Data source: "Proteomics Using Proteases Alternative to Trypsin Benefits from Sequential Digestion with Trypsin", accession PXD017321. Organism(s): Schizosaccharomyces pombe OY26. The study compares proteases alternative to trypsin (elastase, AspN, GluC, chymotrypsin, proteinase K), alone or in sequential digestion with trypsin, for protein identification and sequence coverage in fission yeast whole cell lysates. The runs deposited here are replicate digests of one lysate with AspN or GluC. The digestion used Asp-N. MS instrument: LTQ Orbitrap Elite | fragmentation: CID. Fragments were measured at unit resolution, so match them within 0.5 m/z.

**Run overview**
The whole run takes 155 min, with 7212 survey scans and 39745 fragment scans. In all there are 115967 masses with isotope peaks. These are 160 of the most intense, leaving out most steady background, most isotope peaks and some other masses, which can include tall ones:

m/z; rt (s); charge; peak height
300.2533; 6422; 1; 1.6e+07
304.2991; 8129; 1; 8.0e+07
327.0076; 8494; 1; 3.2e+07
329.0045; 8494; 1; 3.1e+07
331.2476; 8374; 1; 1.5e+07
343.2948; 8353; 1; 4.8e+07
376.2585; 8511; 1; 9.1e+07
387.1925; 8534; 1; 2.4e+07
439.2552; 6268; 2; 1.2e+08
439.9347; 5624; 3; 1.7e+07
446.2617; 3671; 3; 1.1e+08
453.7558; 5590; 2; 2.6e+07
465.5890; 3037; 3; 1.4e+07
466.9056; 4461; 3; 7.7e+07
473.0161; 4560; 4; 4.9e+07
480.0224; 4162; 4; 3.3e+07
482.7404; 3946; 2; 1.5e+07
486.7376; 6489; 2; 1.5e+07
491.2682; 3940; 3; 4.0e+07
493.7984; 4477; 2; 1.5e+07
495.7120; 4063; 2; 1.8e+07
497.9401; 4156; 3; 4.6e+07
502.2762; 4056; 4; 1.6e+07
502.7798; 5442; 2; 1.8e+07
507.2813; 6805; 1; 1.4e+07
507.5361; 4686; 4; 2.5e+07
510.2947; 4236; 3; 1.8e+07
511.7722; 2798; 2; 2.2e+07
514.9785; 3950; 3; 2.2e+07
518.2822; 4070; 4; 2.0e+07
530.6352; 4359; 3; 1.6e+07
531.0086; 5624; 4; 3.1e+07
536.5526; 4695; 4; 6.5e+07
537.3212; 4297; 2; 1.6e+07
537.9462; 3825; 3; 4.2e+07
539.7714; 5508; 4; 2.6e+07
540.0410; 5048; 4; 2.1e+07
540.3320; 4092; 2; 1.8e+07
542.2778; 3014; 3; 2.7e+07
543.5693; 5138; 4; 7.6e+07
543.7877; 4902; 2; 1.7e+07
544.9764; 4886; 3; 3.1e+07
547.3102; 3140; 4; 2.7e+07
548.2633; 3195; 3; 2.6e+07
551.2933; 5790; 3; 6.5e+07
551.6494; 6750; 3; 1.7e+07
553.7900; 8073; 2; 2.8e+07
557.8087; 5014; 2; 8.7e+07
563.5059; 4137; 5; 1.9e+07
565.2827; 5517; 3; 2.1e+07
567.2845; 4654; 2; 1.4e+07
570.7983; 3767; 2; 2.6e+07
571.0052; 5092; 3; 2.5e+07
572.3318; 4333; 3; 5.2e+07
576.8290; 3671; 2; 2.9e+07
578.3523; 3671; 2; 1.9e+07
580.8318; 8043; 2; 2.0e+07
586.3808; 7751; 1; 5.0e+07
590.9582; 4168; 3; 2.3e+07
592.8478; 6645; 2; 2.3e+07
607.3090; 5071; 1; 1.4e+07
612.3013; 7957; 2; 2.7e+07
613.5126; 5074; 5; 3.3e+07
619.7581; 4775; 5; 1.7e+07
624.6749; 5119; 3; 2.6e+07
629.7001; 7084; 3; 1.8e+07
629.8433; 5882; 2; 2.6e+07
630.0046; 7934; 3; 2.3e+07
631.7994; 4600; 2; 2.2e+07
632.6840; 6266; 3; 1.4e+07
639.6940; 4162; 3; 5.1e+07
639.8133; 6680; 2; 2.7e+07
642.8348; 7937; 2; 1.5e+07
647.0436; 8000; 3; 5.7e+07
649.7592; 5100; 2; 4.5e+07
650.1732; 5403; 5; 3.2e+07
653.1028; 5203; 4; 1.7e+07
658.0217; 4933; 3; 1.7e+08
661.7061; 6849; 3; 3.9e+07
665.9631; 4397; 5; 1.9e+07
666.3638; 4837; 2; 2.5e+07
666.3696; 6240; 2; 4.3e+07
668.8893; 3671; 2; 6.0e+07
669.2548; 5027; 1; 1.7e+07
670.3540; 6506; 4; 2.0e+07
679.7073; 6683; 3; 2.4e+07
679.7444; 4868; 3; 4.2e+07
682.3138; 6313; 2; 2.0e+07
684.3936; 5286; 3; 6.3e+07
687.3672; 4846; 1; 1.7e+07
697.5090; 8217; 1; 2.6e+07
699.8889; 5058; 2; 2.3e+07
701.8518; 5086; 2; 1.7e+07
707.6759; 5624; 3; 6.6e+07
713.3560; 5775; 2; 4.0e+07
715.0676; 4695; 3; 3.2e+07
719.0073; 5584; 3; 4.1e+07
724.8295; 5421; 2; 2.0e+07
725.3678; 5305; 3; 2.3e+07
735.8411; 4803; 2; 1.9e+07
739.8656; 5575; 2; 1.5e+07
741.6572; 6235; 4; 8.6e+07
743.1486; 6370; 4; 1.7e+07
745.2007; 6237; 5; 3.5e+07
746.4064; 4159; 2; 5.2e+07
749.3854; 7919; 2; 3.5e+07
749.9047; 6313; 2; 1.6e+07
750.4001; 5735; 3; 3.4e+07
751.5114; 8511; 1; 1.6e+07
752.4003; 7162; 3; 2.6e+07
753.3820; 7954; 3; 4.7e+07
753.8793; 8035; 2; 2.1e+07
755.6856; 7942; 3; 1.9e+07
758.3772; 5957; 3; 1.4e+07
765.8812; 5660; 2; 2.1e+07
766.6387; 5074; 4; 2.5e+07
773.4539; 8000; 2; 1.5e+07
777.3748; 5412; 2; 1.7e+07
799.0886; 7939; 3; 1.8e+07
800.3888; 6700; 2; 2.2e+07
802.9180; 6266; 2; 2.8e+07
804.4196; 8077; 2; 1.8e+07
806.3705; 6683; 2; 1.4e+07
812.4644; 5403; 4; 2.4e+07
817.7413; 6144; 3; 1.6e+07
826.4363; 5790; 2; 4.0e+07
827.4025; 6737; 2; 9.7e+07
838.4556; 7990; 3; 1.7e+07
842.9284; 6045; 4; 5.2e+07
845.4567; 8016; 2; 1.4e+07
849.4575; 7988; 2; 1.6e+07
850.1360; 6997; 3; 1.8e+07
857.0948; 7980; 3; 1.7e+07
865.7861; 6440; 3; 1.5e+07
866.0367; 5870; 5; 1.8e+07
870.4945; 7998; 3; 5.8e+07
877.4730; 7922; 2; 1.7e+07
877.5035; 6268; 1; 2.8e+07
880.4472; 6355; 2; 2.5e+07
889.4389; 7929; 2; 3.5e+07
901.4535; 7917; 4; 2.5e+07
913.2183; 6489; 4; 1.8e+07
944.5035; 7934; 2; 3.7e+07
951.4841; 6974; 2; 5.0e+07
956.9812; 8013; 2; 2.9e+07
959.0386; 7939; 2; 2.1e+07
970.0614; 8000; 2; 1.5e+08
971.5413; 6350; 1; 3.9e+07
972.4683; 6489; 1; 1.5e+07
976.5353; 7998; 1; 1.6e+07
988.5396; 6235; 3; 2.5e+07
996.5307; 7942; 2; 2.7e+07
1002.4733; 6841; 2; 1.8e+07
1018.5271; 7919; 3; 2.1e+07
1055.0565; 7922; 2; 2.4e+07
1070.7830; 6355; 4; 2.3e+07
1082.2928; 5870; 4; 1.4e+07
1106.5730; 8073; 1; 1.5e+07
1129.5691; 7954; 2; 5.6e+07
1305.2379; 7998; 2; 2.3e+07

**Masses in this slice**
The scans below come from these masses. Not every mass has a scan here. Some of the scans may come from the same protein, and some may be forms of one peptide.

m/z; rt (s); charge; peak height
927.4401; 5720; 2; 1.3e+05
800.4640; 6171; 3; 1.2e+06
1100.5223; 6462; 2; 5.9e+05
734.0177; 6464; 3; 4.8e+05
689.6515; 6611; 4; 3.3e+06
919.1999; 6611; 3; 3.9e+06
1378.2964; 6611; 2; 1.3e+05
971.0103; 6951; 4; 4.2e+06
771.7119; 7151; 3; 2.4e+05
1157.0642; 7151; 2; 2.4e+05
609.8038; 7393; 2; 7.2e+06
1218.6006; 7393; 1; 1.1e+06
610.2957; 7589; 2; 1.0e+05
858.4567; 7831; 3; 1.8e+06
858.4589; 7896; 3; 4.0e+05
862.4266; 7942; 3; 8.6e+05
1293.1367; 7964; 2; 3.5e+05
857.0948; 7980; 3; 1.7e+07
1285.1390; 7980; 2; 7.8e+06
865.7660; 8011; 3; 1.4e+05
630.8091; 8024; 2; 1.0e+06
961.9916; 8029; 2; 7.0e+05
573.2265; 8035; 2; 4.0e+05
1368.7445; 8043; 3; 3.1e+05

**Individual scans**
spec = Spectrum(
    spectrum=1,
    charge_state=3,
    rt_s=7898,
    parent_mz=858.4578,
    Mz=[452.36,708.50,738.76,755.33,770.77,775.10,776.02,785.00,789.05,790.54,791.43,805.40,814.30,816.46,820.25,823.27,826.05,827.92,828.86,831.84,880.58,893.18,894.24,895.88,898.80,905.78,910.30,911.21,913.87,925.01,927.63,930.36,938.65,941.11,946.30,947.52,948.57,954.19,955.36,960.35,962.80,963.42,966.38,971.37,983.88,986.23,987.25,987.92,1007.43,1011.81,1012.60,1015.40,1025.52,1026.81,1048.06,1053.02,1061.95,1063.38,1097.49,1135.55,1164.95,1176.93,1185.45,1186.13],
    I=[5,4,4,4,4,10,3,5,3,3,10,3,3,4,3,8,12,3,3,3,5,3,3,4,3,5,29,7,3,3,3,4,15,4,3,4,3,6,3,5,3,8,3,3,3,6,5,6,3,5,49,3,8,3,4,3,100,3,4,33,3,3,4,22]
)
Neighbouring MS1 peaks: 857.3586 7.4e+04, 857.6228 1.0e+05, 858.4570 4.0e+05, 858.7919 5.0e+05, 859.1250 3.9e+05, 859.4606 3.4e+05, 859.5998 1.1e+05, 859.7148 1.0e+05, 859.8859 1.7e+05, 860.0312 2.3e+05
Proposed sequence: DMPELERLLPVVRGNVGFVFTNA 90%
From: Large ribosomal subunit protein uL10 (rpp0, O74864)
Annotated peaks:
452.36 → y4
755.33 → y7
775.10 → b13^2+
910.30 → b16^2+
938.65 → b17^2+
1025.52 → y10
1061.95 → b19^2+
1097.49 → b9
1135.55 → b20^2+
1186.13 → b21^2+

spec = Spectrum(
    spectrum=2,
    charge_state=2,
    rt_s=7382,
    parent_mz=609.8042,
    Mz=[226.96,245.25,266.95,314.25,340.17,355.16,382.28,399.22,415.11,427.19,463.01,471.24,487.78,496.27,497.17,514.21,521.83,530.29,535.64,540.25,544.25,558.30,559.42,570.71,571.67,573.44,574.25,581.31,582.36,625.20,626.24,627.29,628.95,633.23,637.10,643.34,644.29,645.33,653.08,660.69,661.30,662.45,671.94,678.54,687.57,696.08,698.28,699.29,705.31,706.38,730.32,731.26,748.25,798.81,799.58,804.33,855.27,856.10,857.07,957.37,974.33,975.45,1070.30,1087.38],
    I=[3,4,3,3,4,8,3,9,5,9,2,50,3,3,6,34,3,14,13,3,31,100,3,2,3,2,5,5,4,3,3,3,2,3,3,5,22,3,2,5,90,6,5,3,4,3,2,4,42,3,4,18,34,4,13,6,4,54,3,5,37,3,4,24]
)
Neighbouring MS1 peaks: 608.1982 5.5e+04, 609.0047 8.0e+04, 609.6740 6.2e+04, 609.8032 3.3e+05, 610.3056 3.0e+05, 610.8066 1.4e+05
Proposed sequence: DQGNVFSPEIL 99%
From: Large ribosomal subunit protein uL10 (rpp0, O74864)
Annotated peaks:
226.96 → b2-NH3
245.25 → y2
415.11 → b4
471.24 → y4
496.27 → b5-H2O
497.17 → b5-NH3
514.21 → b5
540.25 → y5-H2O
558.30 → y5
559.42 → y5 isotope
643.34 → b6-H2O
644.29 → b6-NH3
645.33 → b6-NH3 isotope
661.30 → b6
662.45 → b6 isotope
705.31 → y6
706.38 → y6 isotope
730.32 → b7-H2O
731.26 → b7-NH3
748.25 → b7
804.33 → y7
974.33 → b9
1087.38 → b10

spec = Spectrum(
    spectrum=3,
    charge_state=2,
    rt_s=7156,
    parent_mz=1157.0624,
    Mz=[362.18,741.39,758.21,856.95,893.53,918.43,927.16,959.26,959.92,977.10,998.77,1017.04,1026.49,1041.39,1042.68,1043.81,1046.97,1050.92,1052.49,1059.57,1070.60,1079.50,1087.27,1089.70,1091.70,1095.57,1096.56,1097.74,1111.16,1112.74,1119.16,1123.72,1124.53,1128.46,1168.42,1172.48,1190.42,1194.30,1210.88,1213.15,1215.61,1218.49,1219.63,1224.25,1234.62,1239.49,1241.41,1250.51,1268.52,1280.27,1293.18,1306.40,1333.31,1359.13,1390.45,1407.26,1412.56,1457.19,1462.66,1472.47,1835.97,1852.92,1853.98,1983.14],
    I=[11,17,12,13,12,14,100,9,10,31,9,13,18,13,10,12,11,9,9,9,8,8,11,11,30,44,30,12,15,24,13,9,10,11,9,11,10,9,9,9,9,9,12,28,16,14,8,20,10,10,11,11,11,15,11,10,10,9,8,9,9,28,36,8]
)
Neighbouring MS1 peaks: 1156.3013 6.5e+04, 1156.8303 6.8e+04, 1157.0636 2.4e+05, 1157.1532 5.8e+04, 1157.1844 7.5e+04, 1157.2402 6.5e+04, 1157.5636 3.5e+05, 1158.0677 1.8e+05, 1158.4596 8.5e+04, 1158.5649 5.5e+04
Proposed sequence: DVFVPAGNTGMEPGKTSFFQAL 90%
From: Large ribosomal subunit protein uL10 (rpp0, O74864)
Annotated peaks:
362.18 → b3
927.16 → y18^2+
998.77 → y9
1091.70 → b21^2+
1095.57 → y10
1096.56 → y10 isotope
1218.49 → b12
1412.56 → y13
1835.97 → b18
1852.92 → y18
1853.98 → y18 isotope

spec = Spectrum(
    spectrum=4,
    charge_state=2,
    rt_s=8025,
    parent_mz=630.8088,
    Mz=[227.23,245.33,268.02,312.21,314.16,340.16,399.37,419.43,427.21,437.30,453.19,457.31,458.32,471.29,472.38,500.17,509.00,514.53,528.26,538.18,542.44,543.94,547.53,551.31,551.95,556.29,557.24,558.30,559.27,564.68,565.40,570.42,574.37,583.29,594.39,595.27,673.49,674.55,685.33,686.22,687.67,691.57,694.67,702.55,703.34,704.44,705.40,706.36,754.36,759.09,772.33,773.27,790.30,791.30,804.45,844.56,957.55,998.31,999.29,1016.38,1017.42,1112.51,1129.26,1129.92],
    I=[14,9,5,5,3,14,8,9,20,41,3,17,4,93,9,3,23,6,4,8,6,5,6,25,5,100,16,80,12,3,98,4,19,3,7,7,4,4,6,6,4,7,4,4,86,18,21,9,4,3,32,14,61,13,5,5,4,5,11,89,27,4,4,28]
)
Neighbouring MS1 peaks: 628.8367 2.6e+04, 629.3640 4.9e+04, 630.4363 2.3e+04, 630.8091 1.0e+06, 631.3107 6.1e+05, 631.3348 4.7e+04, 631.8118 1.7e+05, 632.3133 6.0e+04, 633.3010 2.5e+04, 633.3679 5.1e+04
Relative to scan 2, the neutral mass is about 42.01 Da heavier. Recurring here: scan 2's y2, y4, y5, y6 and y7. Shifted by that mass: that scan's b4 to 457.31, b5 to 556.29, b6 to 703.34, b7 to 790.30, b9 to 1016.38.
Proposed sequence: [+42.0106]-DQGNVFSPEIL 80% or another sequence or form 20%
From: Large ribosomal subunit protein uL10 (rpp0, O74864), if the peptide is right
Annotated peaks:
227.23 → y2-H2O
245.33 → y2
268.02 → b2-H2O
453.19 → y4-H2O
457.31 → b4
458.32 → b4 isotope
471.29 → y4
472.38 → y4 isotope
528.26 → a5
538.18 → b5-H2O
556.29 → b5
557.24 → b5 isotope
558.30 → y5
559.27 → y5 isotope
685.33 → b6-H2O
703.34 → b6
704.44 → b6 isotope
705.40 → y6
706.36 → y6 isotope
772.33 → b7-H2O
790.30 → b7
791.30 → b7 isotope
804.45 → y7
957.55 → y9-H2O
1016.38 → b9
1017.42 → b9 isotope
1112.51 → b10-NH3

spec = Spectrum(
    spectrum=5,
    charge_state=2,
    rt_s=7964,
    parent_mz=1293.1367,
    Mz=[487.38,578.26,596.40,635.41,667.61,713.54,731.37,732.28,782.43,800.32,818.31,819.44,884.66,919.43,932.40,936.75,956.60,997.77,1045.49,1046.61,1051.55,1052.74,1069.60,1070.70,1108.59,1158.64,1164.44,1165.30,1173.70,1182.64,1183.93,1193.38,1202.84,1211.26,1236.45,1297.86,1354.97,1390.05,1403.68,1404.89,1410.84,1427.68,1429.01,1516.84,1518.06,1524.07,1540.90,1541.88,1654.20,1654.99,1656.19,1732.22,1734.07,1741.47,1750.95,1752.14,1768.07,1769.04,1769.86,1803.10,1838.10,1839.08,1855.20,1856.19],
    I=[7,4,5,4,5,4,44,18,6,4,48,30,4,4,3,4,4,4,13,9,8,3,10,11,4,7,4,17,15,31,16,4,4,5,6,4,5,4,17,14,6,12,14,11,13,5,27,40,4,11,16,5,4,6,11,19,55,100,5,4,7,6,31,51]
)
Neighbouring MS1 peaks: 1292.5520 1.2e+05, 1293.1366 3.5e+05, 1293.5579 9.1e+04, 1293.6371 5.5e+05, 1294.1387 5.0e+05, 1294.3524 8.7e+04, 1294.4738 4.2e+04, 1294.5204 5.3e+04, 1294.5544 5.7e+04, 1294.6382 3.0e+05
Proposed sequence: DAKVGPSEATLLNMLNISPFTYGM[+15.9949] 90%
From: Large ribosomal subunit protein uL10 (rpp0, O74864)
Annotated peaks:
487.38 → y4
731.37 → y6
732.28 → y6 isotope
800.32 → y7-H2O
818.31 → y7
819.44 → y7 isotope
956.60 → b10
1045.49 → y9
1046.61 → y9 isotope
1051.55 → b11-H2O
1069.60 → b11
1158.64 → y10
1182.64 → b12
1403.68 → y12
1410.84 → b14-NH3
1427.68 → b14
1516.84 → y13
1540.90 → b15
1654.99 → b16
1750.95 → b17-NH3
1768.07 → b17
1838.10 → b18-NH3
1839.08 → b18-NH3 isotope
1855.20 → b18

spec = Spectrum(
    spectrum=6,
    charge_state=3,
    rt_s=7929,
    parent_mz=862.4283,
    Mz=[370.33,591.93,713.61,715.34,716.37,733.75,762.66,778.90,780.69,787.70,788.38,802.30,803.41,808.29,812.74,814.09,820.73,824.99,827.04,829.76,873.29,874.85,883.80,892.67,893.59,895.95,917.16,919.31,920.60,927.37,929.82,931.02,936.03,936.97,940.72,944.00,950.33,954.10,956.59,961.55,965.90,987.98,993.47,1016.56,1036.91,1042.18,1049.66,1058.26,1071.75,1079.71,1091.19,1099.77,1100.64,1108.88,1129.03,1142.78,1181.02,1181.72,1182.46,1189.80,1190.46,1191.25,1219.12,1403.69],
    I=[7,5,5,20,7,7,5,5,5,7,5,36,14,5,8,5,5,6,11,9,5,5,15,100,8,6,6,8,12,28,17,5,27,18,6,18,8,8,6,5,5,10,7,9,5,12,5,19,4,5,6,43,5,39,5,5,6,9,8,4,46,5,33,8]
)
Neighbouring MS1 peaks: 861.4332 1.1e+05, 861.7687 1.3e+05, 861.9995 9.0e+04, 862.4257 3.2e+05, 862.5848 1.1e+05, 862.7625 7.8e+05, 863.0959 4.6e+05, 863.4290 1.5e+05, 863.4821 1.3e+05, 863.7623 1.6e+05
Same neutral mass as scan 5, at another charge. A modification may sit on another residue here, which would move the fragments between the two sites. The peaks in common include that scan's b10, b12 and y12.
Proposed sequence: DAKVGPSEATLLNM[+15.9949]LNISPFTYGM 90%
From: Large ribosomal subunit protein uL10 (rpp0, O74864)
Annotated peaks:
591.93 → b12^2+
715.34 → y6
716.37 → y6 isotope
778.90 → b15^2+
802.30 → y7
803.41 → y7 isotope
827.04 → b16-H2O^2+
883.80 → b17-H2O^2+ or b17-NH3^2+
892.67 → b17^2+
927.37 → b18-H2O^2+ or b18-NH3^2+
936.03 → b18^2+
956.59 → b10
1058.26 → b20^2+
1099.77 → b21-H2O^2+
1108.88 → b21^2+
1182.46 → b12
1190.46 → b22^2+
1403.69 → y12

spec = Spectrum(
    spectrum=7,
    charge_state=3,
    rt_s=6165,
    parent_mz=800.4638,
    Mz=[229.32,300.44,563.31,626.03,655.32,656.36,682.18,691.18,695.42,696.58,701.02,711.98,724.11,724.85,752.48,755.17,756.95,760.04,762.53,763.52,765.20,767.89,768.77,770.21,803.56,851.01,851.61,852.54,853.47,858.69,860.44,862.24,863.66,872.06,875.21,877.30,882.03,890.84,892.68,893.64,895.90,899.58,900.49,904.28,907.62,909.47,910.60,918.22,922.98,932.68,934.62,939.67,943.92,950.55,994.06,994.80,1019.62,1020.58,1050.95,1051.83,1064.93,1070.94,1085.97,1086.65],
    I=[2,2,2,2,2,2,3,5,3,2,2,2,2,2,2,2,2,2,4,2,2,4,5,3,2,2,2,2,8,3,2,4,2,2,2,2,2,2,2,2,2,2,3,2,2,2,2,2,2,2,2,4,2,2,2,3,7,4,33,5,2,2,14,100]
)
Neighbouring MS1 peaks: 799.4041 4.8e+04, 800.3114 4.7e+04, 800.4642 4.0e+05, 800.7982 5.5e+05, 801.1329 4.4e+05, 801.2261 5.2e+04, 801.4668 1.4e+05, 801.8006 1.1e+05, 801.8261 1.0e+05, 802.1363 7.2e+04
Proposed sequence: EVRETIIANVIAAPARPNAIAPL 99%
From: Large ribosomal subunit protein uL10 (rpp0, O74864)
Annotated peaks:
655.32 → b12^2+
691.18 → b13^2+
695.42 → y7
696.58 → y7 isotope
1019.62 → y10
1020.58 → y10 isotope
1050.95 → b20^2+
1085.97 → b21^2+ or y21^2+

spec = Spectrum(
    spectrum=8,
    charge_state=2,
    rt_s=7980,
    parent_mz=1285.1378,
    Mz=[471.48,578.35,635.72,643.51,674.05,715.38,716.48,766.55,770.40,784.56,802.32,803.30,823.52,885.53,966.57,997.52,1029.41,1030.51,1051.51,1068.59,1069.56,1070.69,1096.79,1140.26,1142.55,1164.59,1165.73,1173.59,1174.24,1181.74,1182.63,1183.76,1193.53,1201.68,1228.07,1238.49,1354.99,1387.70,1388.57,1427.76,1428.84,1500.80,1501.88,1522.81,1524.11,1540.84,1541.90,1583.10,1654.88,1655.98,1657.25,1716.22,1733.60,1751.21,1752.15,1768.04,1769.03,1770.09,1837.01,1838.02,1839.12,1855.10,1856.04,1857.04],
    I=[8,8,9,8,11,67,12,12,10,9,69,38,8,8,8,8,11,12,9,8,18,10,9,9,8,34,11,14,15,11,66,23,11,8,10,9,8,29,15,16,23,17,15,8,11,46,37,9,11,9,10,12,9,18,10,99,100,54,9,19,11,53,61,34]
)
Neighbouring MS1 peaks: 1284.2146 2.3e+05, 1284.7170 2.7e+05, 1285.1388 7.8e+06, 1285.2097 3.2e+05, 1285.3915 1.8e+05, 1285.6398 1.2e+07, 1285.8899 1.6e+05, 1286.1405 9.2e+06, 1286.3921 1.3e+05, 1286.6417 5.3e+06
Compared with scan 5, this peptide measures about 16.00 Da lighter. The peaks in common include scan 5's b11, b12, b14, b15, b16, b17 and b18. Shifted by that mass: that scan's y6 to 715.38, y7 to 802.32, y9 to 1029.41, y10 to 1142.55, y12 to 1387.70.
Proposed sequence: DAKVGPSEATLLNMLNISPFTYGM 90%
From: Large ribosomal subunit protein uL10 (rpp0, O74864)
Annotated peaks:
471.48 → b5
715.38 → y6
716.48 → y6 isotope
766.55 → b8-H2O
784.56 → b8
802.32 → y7
803.30 → y7 isotope
1029.41 → y9
1051.51 → b11-H2O
1069.56 → b11
1070.69 → b11 isotope
1142.55 → y10
1164.59 → b12-H2O
1165.73 → b12-H2O isotope
1182.63 → b12
1183.76 → b12 isotope
1387.70 → y12
1388.57 → y12 isotope
1427.76 → b14
1500.80 → y13
1501.88 → y13 isotope
1522.81 → b15-H2O
1540.84 → b15
1541.90 → b15 isotope
1654.88 → b16
1655.98 → b16 isotope
1768.04 → b17
1769.03 → b17 isotope
1837.01 → b18-H2O
1838.02 → b18-NH3
1839.12 → b18-NH3 isotope
1855.10 → b18
1856.04 → b18 isotope

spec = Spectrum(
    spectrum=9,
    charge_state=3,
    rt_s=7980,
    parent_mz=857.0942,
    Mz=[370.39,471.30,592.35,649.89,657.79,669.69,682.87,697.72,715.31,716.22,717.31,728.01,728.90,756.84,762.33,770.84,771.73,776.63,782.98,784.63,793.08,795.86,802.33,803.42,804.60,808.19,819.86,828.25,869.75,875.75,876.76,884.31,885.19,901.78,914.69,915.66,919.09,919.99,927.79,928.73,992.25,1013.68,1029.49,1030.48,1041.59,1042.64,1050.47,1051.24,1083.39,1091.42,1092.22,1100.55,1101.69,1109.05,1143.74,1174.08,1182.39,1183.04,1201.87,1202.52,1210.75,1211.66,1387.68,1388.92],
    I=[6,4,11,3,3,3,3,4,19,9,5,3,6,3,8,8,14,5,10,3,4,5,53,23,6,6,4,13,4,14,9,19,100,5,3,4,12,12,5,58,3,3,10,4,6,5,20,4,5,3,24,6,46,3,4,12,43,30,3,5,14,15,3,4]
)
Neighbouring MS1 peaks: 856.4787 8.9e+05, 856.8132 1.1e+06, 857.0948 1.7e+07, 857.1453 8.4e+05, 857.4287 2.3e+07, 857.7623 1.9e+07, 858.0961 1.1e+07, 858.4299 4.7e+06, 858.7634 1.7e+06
The same neutral mass as scan 8, in a different charge state and at about the same time. Shared peaks include that scan's b5, y6, y7, y9 and y12.
Proposed sequence: DAKVGPSEATLLNMLNISPFTYGM 90%
From: Large ribosomal subunit protein uL10 (rpp0, O74864)
Annotated peaks:
471.30 → b5
715.31 → y6
716.22 → y6 isotope
762.33 → b15-H2O^2+ or b15-NH3^2+
770.84 → b15^2+
802.33 → y7
803.42 → y7 isotope
828.25 → b16^2+
875.75 → b17-H2O^2+
919.09 → b18-H2O^2+
1029.49 → y9
1030.48 → y9 isotope
1050.47 → b20^2+
1100.55 → b21^2+
1182.39 → b22^2+
1183.04 → y22-H2O^2+
1210.75 → b23^2+
1387.68 → y12

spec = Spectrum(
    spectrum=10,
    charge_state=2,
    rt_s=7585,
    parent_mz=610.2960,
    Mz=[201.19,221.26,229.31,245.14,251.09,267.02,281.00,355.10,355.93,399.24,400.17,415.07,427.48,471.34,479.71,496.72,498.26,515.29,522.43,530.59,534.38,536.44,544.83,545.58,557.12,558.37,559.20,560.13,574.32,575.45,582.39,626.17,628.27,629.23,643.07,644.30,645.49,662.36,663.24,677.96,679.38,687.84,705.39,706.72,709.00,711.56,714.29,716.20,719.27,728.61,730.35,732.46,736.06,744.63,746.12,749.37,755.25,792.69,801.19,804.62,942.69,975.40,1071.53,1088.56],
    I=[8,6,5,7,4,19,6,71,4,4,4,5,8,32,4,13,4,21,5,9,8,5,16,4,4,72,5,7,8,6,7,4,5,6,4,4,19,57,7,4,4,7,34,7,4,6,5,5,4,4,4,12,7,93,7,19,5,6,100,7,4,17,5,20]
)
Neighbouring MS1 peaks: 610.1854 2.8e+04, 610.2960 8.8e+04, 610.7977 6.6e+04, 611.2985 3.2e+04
Compared with scan 2, the neutral mass is about 0.98 Da heavier. Recurring here: scan 2's y2, y4, y5, y6 and y7.
Proposed sequence: DQGN[+0.9840]VFSPEIL 70% or DQ[+0.9840]GNVFSPEIL 25%
These differ only in where the modification sits.
From: Large ribosomal subunit protein uL10 (rpp0, O74864)
Annotated peaks (first sequence):
245.14 → y2
399.24 → b4-NH3
471.34 → y4
498.26 → b5-NH3
515.29 → b5
558.37 → y5
559.20 → y5 isotope
662.36 → b6
663.24 → b6 isotope
705.39 → y6
732.46 → b7-NH3
749.37 → b7
804.62 → y7
975.40 → b9
1071.53 → b10-NH3
1088.56 → b10

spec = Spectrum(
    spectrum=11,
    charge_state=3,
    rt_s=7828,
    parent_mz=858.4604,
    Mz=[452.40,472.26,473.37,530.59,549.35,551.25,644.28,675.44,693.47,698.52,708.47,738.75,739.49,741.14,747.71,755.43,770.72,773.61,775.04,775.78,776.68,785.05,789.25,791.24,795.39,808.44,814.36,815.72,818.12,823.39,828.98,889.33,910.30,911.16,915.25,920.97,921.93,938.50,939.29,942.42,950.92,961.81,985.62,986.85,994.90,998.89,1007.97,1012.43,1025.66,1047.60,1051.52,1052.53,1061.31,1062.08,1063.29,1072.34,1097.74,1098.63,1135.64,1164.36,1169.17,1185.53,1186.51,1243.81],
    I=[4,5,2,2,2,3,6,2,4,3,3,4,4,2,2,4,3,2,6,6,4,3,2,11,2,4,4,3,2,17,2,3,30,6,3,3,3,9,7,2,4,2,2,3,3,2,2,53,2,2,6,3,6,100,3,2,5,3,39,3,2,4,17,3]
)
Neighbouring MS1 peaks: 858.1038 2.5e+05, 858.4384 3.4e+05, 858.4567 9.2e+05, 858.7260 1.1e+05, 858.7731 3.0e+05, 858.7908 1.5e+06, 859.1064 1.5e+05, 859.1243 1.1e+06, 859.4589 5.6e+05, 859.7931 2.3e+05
Same precursor as scan 1. The peaks in common include that scan's b9, b16^2+, b17^2+, y4, y7 and y10.
Proposed sequence: DMPELERLLPVVRGNVGFVFTNA 99%
From: Large ribosomal subunit protein uL10 (rpp0, O74864)
Annotated peaks:
452.40 → y4
698.52 → y6
755.43 → y7
791.24 → b21^3+
910.30 → b16^2+
938.50 → b17^2+
1012.43 → b18^2+
1025.66 → y10
1097.74 → b9
1098.63 → b9 isotope
1164.36 → y21^2+

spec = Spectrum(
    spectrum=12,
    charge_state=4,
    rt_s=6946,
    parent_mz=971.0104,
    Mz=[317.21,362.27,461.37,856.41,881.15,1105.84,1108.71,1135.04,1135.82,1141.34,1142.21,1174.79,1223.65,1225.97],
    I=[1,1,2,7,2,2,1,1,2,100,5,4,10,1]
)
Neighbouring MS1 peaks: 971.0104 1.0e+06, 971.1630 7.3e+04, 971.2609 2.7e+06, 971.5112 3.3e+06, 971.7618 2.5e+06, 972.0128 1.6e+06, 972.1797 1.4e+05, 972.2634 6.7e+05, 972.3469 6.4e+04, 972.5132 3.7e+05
Proposed sequence: DVFVPAGNTGMEPGKTSFFQALGIPTKITRGTIEITS 60% or another sequence or form 40%
From: Large ribosomal subunit protein uL10 (rpp0, O74864), if the peptide is right
Annotated peaks:
362.27 → b3
856.41 → y24^3+

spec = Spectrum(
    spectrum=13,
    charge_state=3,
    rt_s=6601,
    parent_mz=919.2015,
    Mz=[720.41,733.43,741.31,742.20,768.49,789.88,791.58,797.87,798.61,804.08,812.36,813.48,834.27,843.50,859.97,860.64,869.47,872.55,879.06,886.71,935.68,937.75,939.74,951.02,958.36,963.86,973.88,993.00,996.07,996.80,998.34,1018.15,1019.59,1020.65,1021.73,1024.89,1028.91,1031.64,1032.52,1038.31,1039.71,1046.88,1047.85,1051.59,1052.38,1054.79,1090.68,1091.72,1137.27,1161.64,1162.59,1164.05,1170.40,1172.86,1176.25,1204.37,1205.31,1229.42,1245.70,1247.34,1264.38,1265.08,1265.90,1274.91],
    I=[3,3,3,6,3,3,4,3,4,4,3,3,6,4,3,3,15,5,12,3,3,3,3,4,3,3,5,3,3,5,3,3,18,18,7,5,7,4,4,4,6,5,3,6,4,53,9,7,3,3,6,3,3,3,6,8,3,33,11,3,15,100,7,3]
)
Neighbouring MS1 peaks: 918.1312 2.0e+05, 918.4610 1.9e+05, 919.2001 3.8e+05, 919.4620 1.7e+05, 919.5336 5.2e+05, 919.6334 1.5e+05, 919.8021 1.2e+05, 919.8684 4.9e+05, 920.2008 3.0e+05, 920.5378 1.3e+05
Proposed sequence: DLKEVRETIIANVIAAPARPNAIAPL 60% or another sequence or form 40%
From: Large ribosomal subunit protein uL10 (rpp0, O74864), if the peptide is right
Annotated peaks:
869.47 → b16^2+
1019.59 → y10
1090.68 → y11
1091.72 → y11 isotope
1161.64 → y12
1264.38 → b24^2+ or y24^2+

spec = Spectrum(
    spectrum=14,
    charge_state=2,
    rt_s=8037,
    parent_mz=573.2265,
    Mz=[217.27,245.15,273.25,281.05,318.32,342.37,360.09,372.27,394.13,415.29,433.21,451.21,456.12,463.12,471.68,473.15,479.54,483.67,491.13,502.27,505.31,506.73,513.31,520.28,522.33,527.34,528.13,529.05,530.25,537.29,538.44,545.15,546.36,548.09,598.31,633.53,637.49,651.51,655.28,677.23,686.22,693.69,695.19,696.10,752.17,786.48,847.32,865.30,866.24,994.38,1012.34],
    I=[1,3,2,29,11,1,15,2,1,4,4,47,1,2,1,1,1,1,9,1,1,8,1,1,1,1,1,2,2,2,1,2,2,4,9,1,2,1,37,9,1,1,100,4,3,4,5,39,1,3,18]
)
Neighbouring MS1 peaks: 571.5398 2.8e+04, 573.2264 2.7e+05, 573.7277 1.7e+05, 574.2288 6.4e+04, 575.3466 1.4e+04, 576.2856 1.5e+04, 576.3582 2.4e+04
Proposed sequence: DEDMGFGLFD 99%
From: Large ribosomal subunit protein uL10 (rpp0, O74864) (or a close relative)
Annotated peaks:
245.15 → b2
281.05 → y2
360.09 → b3
433.21 → y4-H2O
451.21 → y4
491.13 → b4
548.09 → b5
598.31 → y5
655.28 → y6
677.23 → b6-H2O
695.19 → b6
696.10 → b6 isotope
752.17 → b7
786.48 → y7
847.32 → b8-H2O
865.30 → b8
866.24 → b8 isotope
994.38 → b9-H2O
1012.34 → b9

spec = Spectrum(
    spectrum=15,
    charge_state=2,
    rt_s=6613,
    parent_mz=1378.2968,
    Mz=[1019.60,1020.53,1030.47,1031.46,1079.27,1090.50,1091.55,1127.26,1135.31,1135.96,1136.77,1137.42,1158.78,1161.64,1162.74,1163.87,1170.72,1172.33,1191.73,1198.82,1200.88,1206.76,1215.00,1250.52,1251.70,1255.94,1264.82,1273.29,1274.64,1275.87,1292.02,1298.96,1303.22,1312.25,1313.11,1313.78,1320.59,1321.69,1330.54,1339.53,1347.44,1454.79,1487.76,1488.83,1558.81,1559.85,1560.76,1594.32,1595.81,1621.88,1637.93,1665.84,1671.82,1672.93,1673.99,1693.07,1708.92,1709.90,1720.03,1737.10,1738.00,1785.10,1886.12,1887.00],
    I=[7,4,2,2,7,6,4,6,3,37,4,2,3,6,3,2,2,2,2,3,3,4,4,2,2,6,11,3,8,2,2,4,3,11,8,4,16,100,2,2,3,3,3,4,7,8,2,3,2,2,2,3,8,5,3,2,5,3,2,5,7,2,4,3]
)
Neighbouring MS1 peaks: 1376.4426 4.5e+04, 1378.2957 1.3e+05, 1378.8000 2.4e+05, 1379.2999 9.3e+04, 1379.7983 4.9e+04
Proposed sequence: DLKEVRETIIANVIAAPARPNAIAPL 99%
From: Large ribosomal subunit protein uL10 (rpp0, O74864)
Annotated peaks:
1019.60 → y10
1020.53 → y10 isotope
1090.50 → y11
1091.55 → y11 isotope
1135.96 → y22^2+
1161.64 → y12
1162.74 → y12 isotope
1251.70 → b11-NH3
1274.64 → y13
1320.59 → y25^2+
1487.76 → y15
1558.81 → y16
1559.85 → y16 isotope
1665.84 → b15
1671.82 → y17
1672.93 → y17 isotope
1785.10 → y18
1886.12 → y19

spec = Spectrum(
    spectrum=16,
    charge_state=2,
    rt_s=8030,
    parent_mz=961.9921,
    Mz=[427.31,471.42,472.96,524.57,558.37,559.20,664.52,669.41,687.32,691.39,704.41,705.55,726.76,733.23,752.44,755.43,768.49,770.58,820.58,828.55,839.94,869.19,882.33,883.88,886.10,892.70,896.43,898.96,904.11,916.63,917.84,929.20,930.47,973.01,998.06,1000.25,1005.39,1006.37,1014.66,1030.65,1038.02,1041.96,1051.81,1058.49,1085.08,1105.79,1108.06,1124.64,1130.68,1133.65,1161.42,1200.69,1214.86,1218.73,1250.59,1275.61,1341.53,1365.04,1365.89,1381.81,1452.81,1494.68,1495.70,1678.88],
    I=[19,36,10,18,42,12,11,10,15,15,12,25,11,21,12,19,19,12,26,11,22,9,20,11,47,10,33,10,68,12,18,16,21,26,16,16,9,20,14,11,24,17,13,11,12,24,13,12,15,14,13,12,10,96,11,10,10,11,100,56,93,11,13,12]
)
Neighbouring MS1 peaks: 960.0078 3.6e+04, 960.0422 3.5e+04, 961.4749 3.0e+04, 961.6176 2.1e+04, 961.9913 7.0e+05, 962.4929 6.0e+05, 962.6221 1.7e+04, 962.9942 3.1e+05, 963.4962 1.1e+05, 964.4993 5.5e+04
Compared with scan 2, the neutral mass is about 704.38 Da heavier. The peaks in common include that scan's y4 and y5. Moved by the same mass: scan 2's b6 to 1365.89 (b12 here), b7 to 1452.81 (b13 here), b9 to 1678.88 (b15 here).
Proposed sequence: DVLTIYDQGNVFSPEIL 99%
From: Large ribosomal subunit protein uL10 (rpp0, O74864)
Annotated peaks:
471.42 → y4
558.37 → y5
559.20 → y5 isotope
705.55 → y6 or b6
820.58 → b7
1200.69 → b11-H2O or y11-H2O
1218.73 → y11
1365.89 → b12
1381.81 → y12
1452.81 → b13
1678.88 → b15

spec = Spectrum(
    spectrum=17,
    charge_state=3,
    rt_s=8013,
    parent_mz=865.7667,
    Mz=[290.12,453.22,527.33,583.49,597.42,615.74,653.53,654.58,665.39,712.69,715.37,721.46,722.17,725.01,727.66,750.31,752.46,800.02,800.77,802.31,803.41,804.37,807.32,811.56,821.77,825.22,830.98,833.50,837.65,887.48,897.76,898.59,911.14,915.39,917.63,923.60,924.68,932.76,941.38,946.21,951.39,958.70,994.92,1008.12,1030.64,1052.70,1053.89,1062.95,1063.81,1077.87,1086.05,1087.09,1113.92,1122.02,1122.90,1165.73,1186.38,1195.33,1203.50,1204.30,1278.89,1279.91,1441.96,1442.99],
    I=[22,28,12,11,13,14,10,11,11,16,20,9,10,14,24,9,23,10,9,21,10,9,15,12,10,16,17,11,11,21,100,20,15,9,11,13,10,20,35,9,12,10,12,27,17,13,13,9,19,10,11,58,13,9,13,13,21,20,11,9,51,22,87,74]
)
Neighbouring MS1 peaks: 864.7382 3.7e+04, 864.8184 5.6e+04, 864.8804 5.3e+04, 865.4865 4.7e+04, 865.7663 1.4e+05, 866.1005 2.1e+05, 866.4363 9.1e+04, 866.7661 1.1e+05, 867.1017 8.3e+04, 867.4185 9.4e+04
Proposed sequence: [+26.0157]-DAKVGPSEATLLNMLNISPFTYGM 30% or another sequence or form 70%
From: Large ribosomal subunit protein uL10 (rpp0, O74864), if the peptide is right
Annotated peaks:
453.22 → y4-H2O
715.37 → y6
727.66 → b14^2+
802.31 → y7
803.41 → y7 isotope
897.76 → b17^2+
915.39 → y8
941.38 → b18^2+
1062.95 → b20^2+
1113.92 → b21^2+
1195.33 → b22^2+

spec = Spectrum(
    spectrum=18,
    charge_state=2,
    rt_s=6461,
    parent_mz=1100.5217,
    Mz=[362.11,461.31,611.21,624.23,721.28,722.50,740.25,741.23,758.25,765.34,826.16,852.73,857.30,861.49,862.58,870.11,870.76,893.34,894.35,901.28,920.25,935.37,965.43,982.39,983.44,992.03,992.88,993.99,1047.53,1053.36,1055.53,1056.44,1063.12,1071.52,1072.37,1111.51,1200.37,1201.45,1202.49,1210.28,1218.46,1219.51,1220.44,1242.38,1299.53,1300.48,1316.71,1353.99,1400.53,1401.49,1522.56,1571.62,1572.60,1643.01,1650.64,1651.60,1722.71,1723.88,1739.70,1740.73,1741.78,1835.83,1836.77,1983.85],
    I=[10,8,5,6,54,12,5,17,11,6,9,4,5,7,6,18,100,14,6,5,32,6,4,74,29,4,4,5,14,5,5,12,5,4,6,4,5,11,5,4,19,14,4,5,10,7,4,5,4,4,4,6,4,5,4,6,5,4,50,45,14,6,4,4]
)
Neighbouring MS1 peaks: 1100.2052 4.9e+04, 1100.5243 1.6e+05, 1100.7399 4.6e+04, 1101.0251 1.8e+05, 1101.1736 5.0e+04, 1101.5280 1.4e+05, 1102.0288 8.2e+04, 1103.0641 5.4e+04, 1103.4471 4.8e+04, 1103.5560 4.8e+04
Against scan 3, the neutral mass is about 113.08 Da lighter. The peaks in common include that scan's b3, b12 and b18. Moved by the same mass, divided by the ion's charge: scan 3's y10 to 982.39 (y9 here), y13 to 1299.53 (y12 here), y18 to 1739.70 (y17 here), y18^2+ to 870.76 (y17^2+ here).
Proposed sequence: DVFVPAGNTGMEPGKTSFFQA 99%
From: Large ribosomal subunit protein uL10 (rpp0, O74864)
Annotated peaks:
362.11 → b3
461.31 → b4
611.21 → b6-H2O
758.25 → y14^2+
870.76 → y17^2+
901.28 → b9
920.25 → y18^2+
965.43 → y9-NH3
982.39 → y9
983.44 → y9 isotope
1056.44 → b20^2+
1071.52 → b11-H2O
1072.37 → b11-NH3
1111.51 → y10
1200.37 → b12-H2O
1201.45 → b12-NH3
1202.49 → b12-NH3 isotope
1218.46 → b12
1219.51 → b12 isotope
1242.38 → y11
1299.53 → y12
1300.48 → y12 isotope
1400.53 → y13
1401.49 → y13 isotope
1571.62 → y15
1572.60 → y15 isotope
1722.71 → y17-NH3
1723.88 → y17-NH3 isotope
1739.70 → y17
1740.73 → y17 isotope
1835.83 → b18
1836.77 → b18 isotope

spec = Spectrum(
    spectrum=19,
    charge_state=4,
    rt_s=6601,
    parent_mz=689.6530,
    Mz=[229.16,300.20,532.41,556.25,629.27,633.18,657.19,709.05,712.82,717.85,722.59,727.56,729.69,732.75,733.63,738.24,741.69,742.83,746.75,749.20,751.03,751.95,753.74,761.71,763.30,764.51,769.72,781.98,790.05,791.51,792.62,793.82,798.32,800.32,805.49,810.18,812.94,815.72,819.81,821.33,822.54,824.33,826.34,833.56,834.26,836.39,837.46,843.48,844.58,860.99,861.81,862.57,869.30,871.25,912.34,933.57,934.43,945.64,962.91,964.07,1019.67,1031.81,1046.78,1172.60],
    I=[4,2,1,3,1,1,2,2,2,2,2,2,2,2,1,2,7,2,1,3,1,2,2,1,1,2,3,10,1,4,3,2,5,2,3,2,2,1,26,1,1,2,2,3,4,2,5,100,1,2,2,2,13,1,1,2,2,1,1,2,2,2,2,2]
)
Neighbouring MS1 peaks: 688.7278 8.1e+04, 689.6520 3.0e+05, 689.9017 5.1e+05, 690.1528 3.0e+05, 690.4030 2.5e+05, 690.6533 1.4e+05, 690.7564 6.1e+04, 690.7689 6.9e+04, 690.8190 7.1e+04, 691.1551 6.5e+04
Proposed sequence: DLKEVRETIIANVIAAPARPNAIAPL 90%
From: Large ribosomal subunit protein uL10 (rpp0, O74864)
Annotated peaks:
781.98 → b22^3+
798.32 → b14^2+
819.81 → b23^3+
843.48 → y24^3+ or b24^3+
869.30 → b16^2+
1019.67 → y10

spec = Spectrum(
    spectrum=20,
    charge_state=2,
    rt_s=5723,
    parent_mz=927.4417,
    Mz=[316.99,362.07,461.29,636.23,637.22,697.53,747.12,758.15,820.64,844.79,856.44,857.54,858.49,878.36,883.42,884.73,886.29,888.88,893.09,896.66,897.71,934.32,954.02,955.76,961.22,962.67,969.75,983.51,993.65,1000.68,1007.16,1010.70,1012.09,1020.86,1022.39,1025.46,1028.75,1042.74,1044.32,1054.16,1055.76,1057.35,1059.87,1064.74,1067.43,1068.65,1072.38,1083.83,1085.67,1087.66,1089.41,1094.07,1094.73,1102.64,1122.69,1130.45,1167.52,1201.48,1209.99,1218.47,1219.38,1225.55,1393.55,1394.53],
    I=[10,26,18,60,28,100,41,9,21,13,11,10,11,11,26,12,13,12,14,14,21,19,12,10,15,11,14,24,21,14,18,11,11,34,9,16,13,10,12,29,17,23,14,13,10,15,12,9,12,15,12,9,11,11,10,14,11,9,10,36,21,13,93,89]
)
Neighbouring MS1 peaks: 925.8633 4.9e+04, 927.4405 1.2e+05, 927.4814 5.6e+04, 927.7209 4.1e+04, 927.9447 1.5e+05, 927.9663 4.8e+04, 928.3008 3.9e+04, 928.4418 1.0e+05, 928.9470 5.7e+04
Relative to scan 18, this peptide measures about 346.16 Da lighter. Shared peaks include that scan's b3, b4 and b12. Shifted by that mass, divided by the ion's charge: that scan's y9 to 636.23 (y6 here), y15 to 1225.55 (y12 here), y17 to 1393.55 (y14 here), y17^2+ to 697.53 (y14^2+ here), y18^2+ to 747.12 (y15^2+ here).
Proposed sequence: DVFVPAGNTGMEPGKTSF 99%
From: Large ribosomal subunit protein uL10 (rpp0, O74864)
Annotated peaks:
362.07 → b3
461.29 → b4
636.23 → y6
637.22 → y6 isotope
697.53 → y14^2+
747.12 → y15^2+
878.36 → y8-H2O
883.42 → b9-H2O
1072.38 → b11-NH3
1089.41 → b11
1201.48 → b12-NH3
1218.47 → b12
1219.38 → b12 isotope
1225.55 → y12
1393.55 → y14
1394.53 → y14 isotope

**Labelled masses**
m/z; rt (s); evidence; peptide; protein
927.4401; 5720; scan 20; DVFVPAGNTGMEPGKTSF; rpp0
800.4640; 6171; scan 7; EVRETIIANVIAAPARPNAIAPL; rpp0
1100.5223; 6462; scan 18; DVFVPAGNTGMEPGKTSFFQA; rpp0
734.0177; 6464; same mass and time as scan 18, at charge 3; DVFVPAGNTGMEPGKTSFFQA; rpp0
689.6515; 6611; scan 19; DLKEVRETIIANVIAAPARPNAIAPL; rpp0
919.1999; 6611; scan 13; DLKEVRETIIANVIAAPARPNAIAPL (uncertain); rpp0, if the peptide is right
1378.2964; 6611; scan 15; DLKEVRETIIANVIAAPARPNAIAPL; rpp0
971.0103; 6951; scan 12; DVFVPAGNTGMEPGKTSFFQALGIPTKITRGTIEITS (uncertain); rpp0, if the peptide is right
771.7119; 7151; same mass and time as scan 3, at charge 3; DVFVPAGNTGMEPGKTSFFQAL; rpp0
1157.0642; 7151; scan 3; DVFVPAGNTGMEPGKTSFFQAL; rpp0
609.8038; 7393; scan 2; DQGNVFSPEIL; rpp0
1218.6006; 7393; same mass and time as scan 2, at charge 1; DQGNVFSPEIL; rpp0
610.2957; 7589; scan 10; DQGN[+0.9840]VFSPEIL (site uncertain); rpp0
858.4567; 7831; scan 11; DMPELERLLPVVRGNVGFVFTNA; rpp0
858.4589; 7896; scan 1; DMPELERLLPVVRGNVGFVFTNA; rpp0
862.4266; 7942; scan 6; DAKVGPSEATLLNM[+15.9949]LNISPFTYGM; rpp0
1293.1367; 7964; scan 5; DAKVGPSEATLLNMLNISPFTYGM[+15.9949]; rpp0
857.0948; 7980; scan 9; DAKVGPSEATLLNMLNISPFTYGM; rpp0
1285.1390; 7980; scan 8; DAKVGPSEATLLNMLNISPFTYGM; rpp0
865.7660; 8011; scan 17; [+26.0157]-DAKVGPSEATLLNMLNISPFTYGM (only a guess); rpp0, if the peptide is right
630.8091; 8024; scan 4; [+42.0106]-DQGNVFSPEIL (uncertain); rpp0, if the peptide is right
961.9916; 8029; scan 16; DVLTIYDQGNVFSPEIL; rpp0
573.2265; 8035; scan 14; DEDMGFGLFD; rpp0 (or a close relative)
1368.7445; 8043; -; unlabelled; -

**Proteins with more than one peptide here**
- Scans 1, 2, 3, 5, 6, 7, 8, 9, 10, 11, 14, 15, 16, 18, 19 and 20: 10 peptides of Large ribosomal subunit protein uL10 (rpp0, O74864). These scans cover residues 69-139, 162-202 and 303-312 of its 312 residues. 1 of the peptides could also come from a close relative. Scans 4, 12, 13 and 17 may belong here too.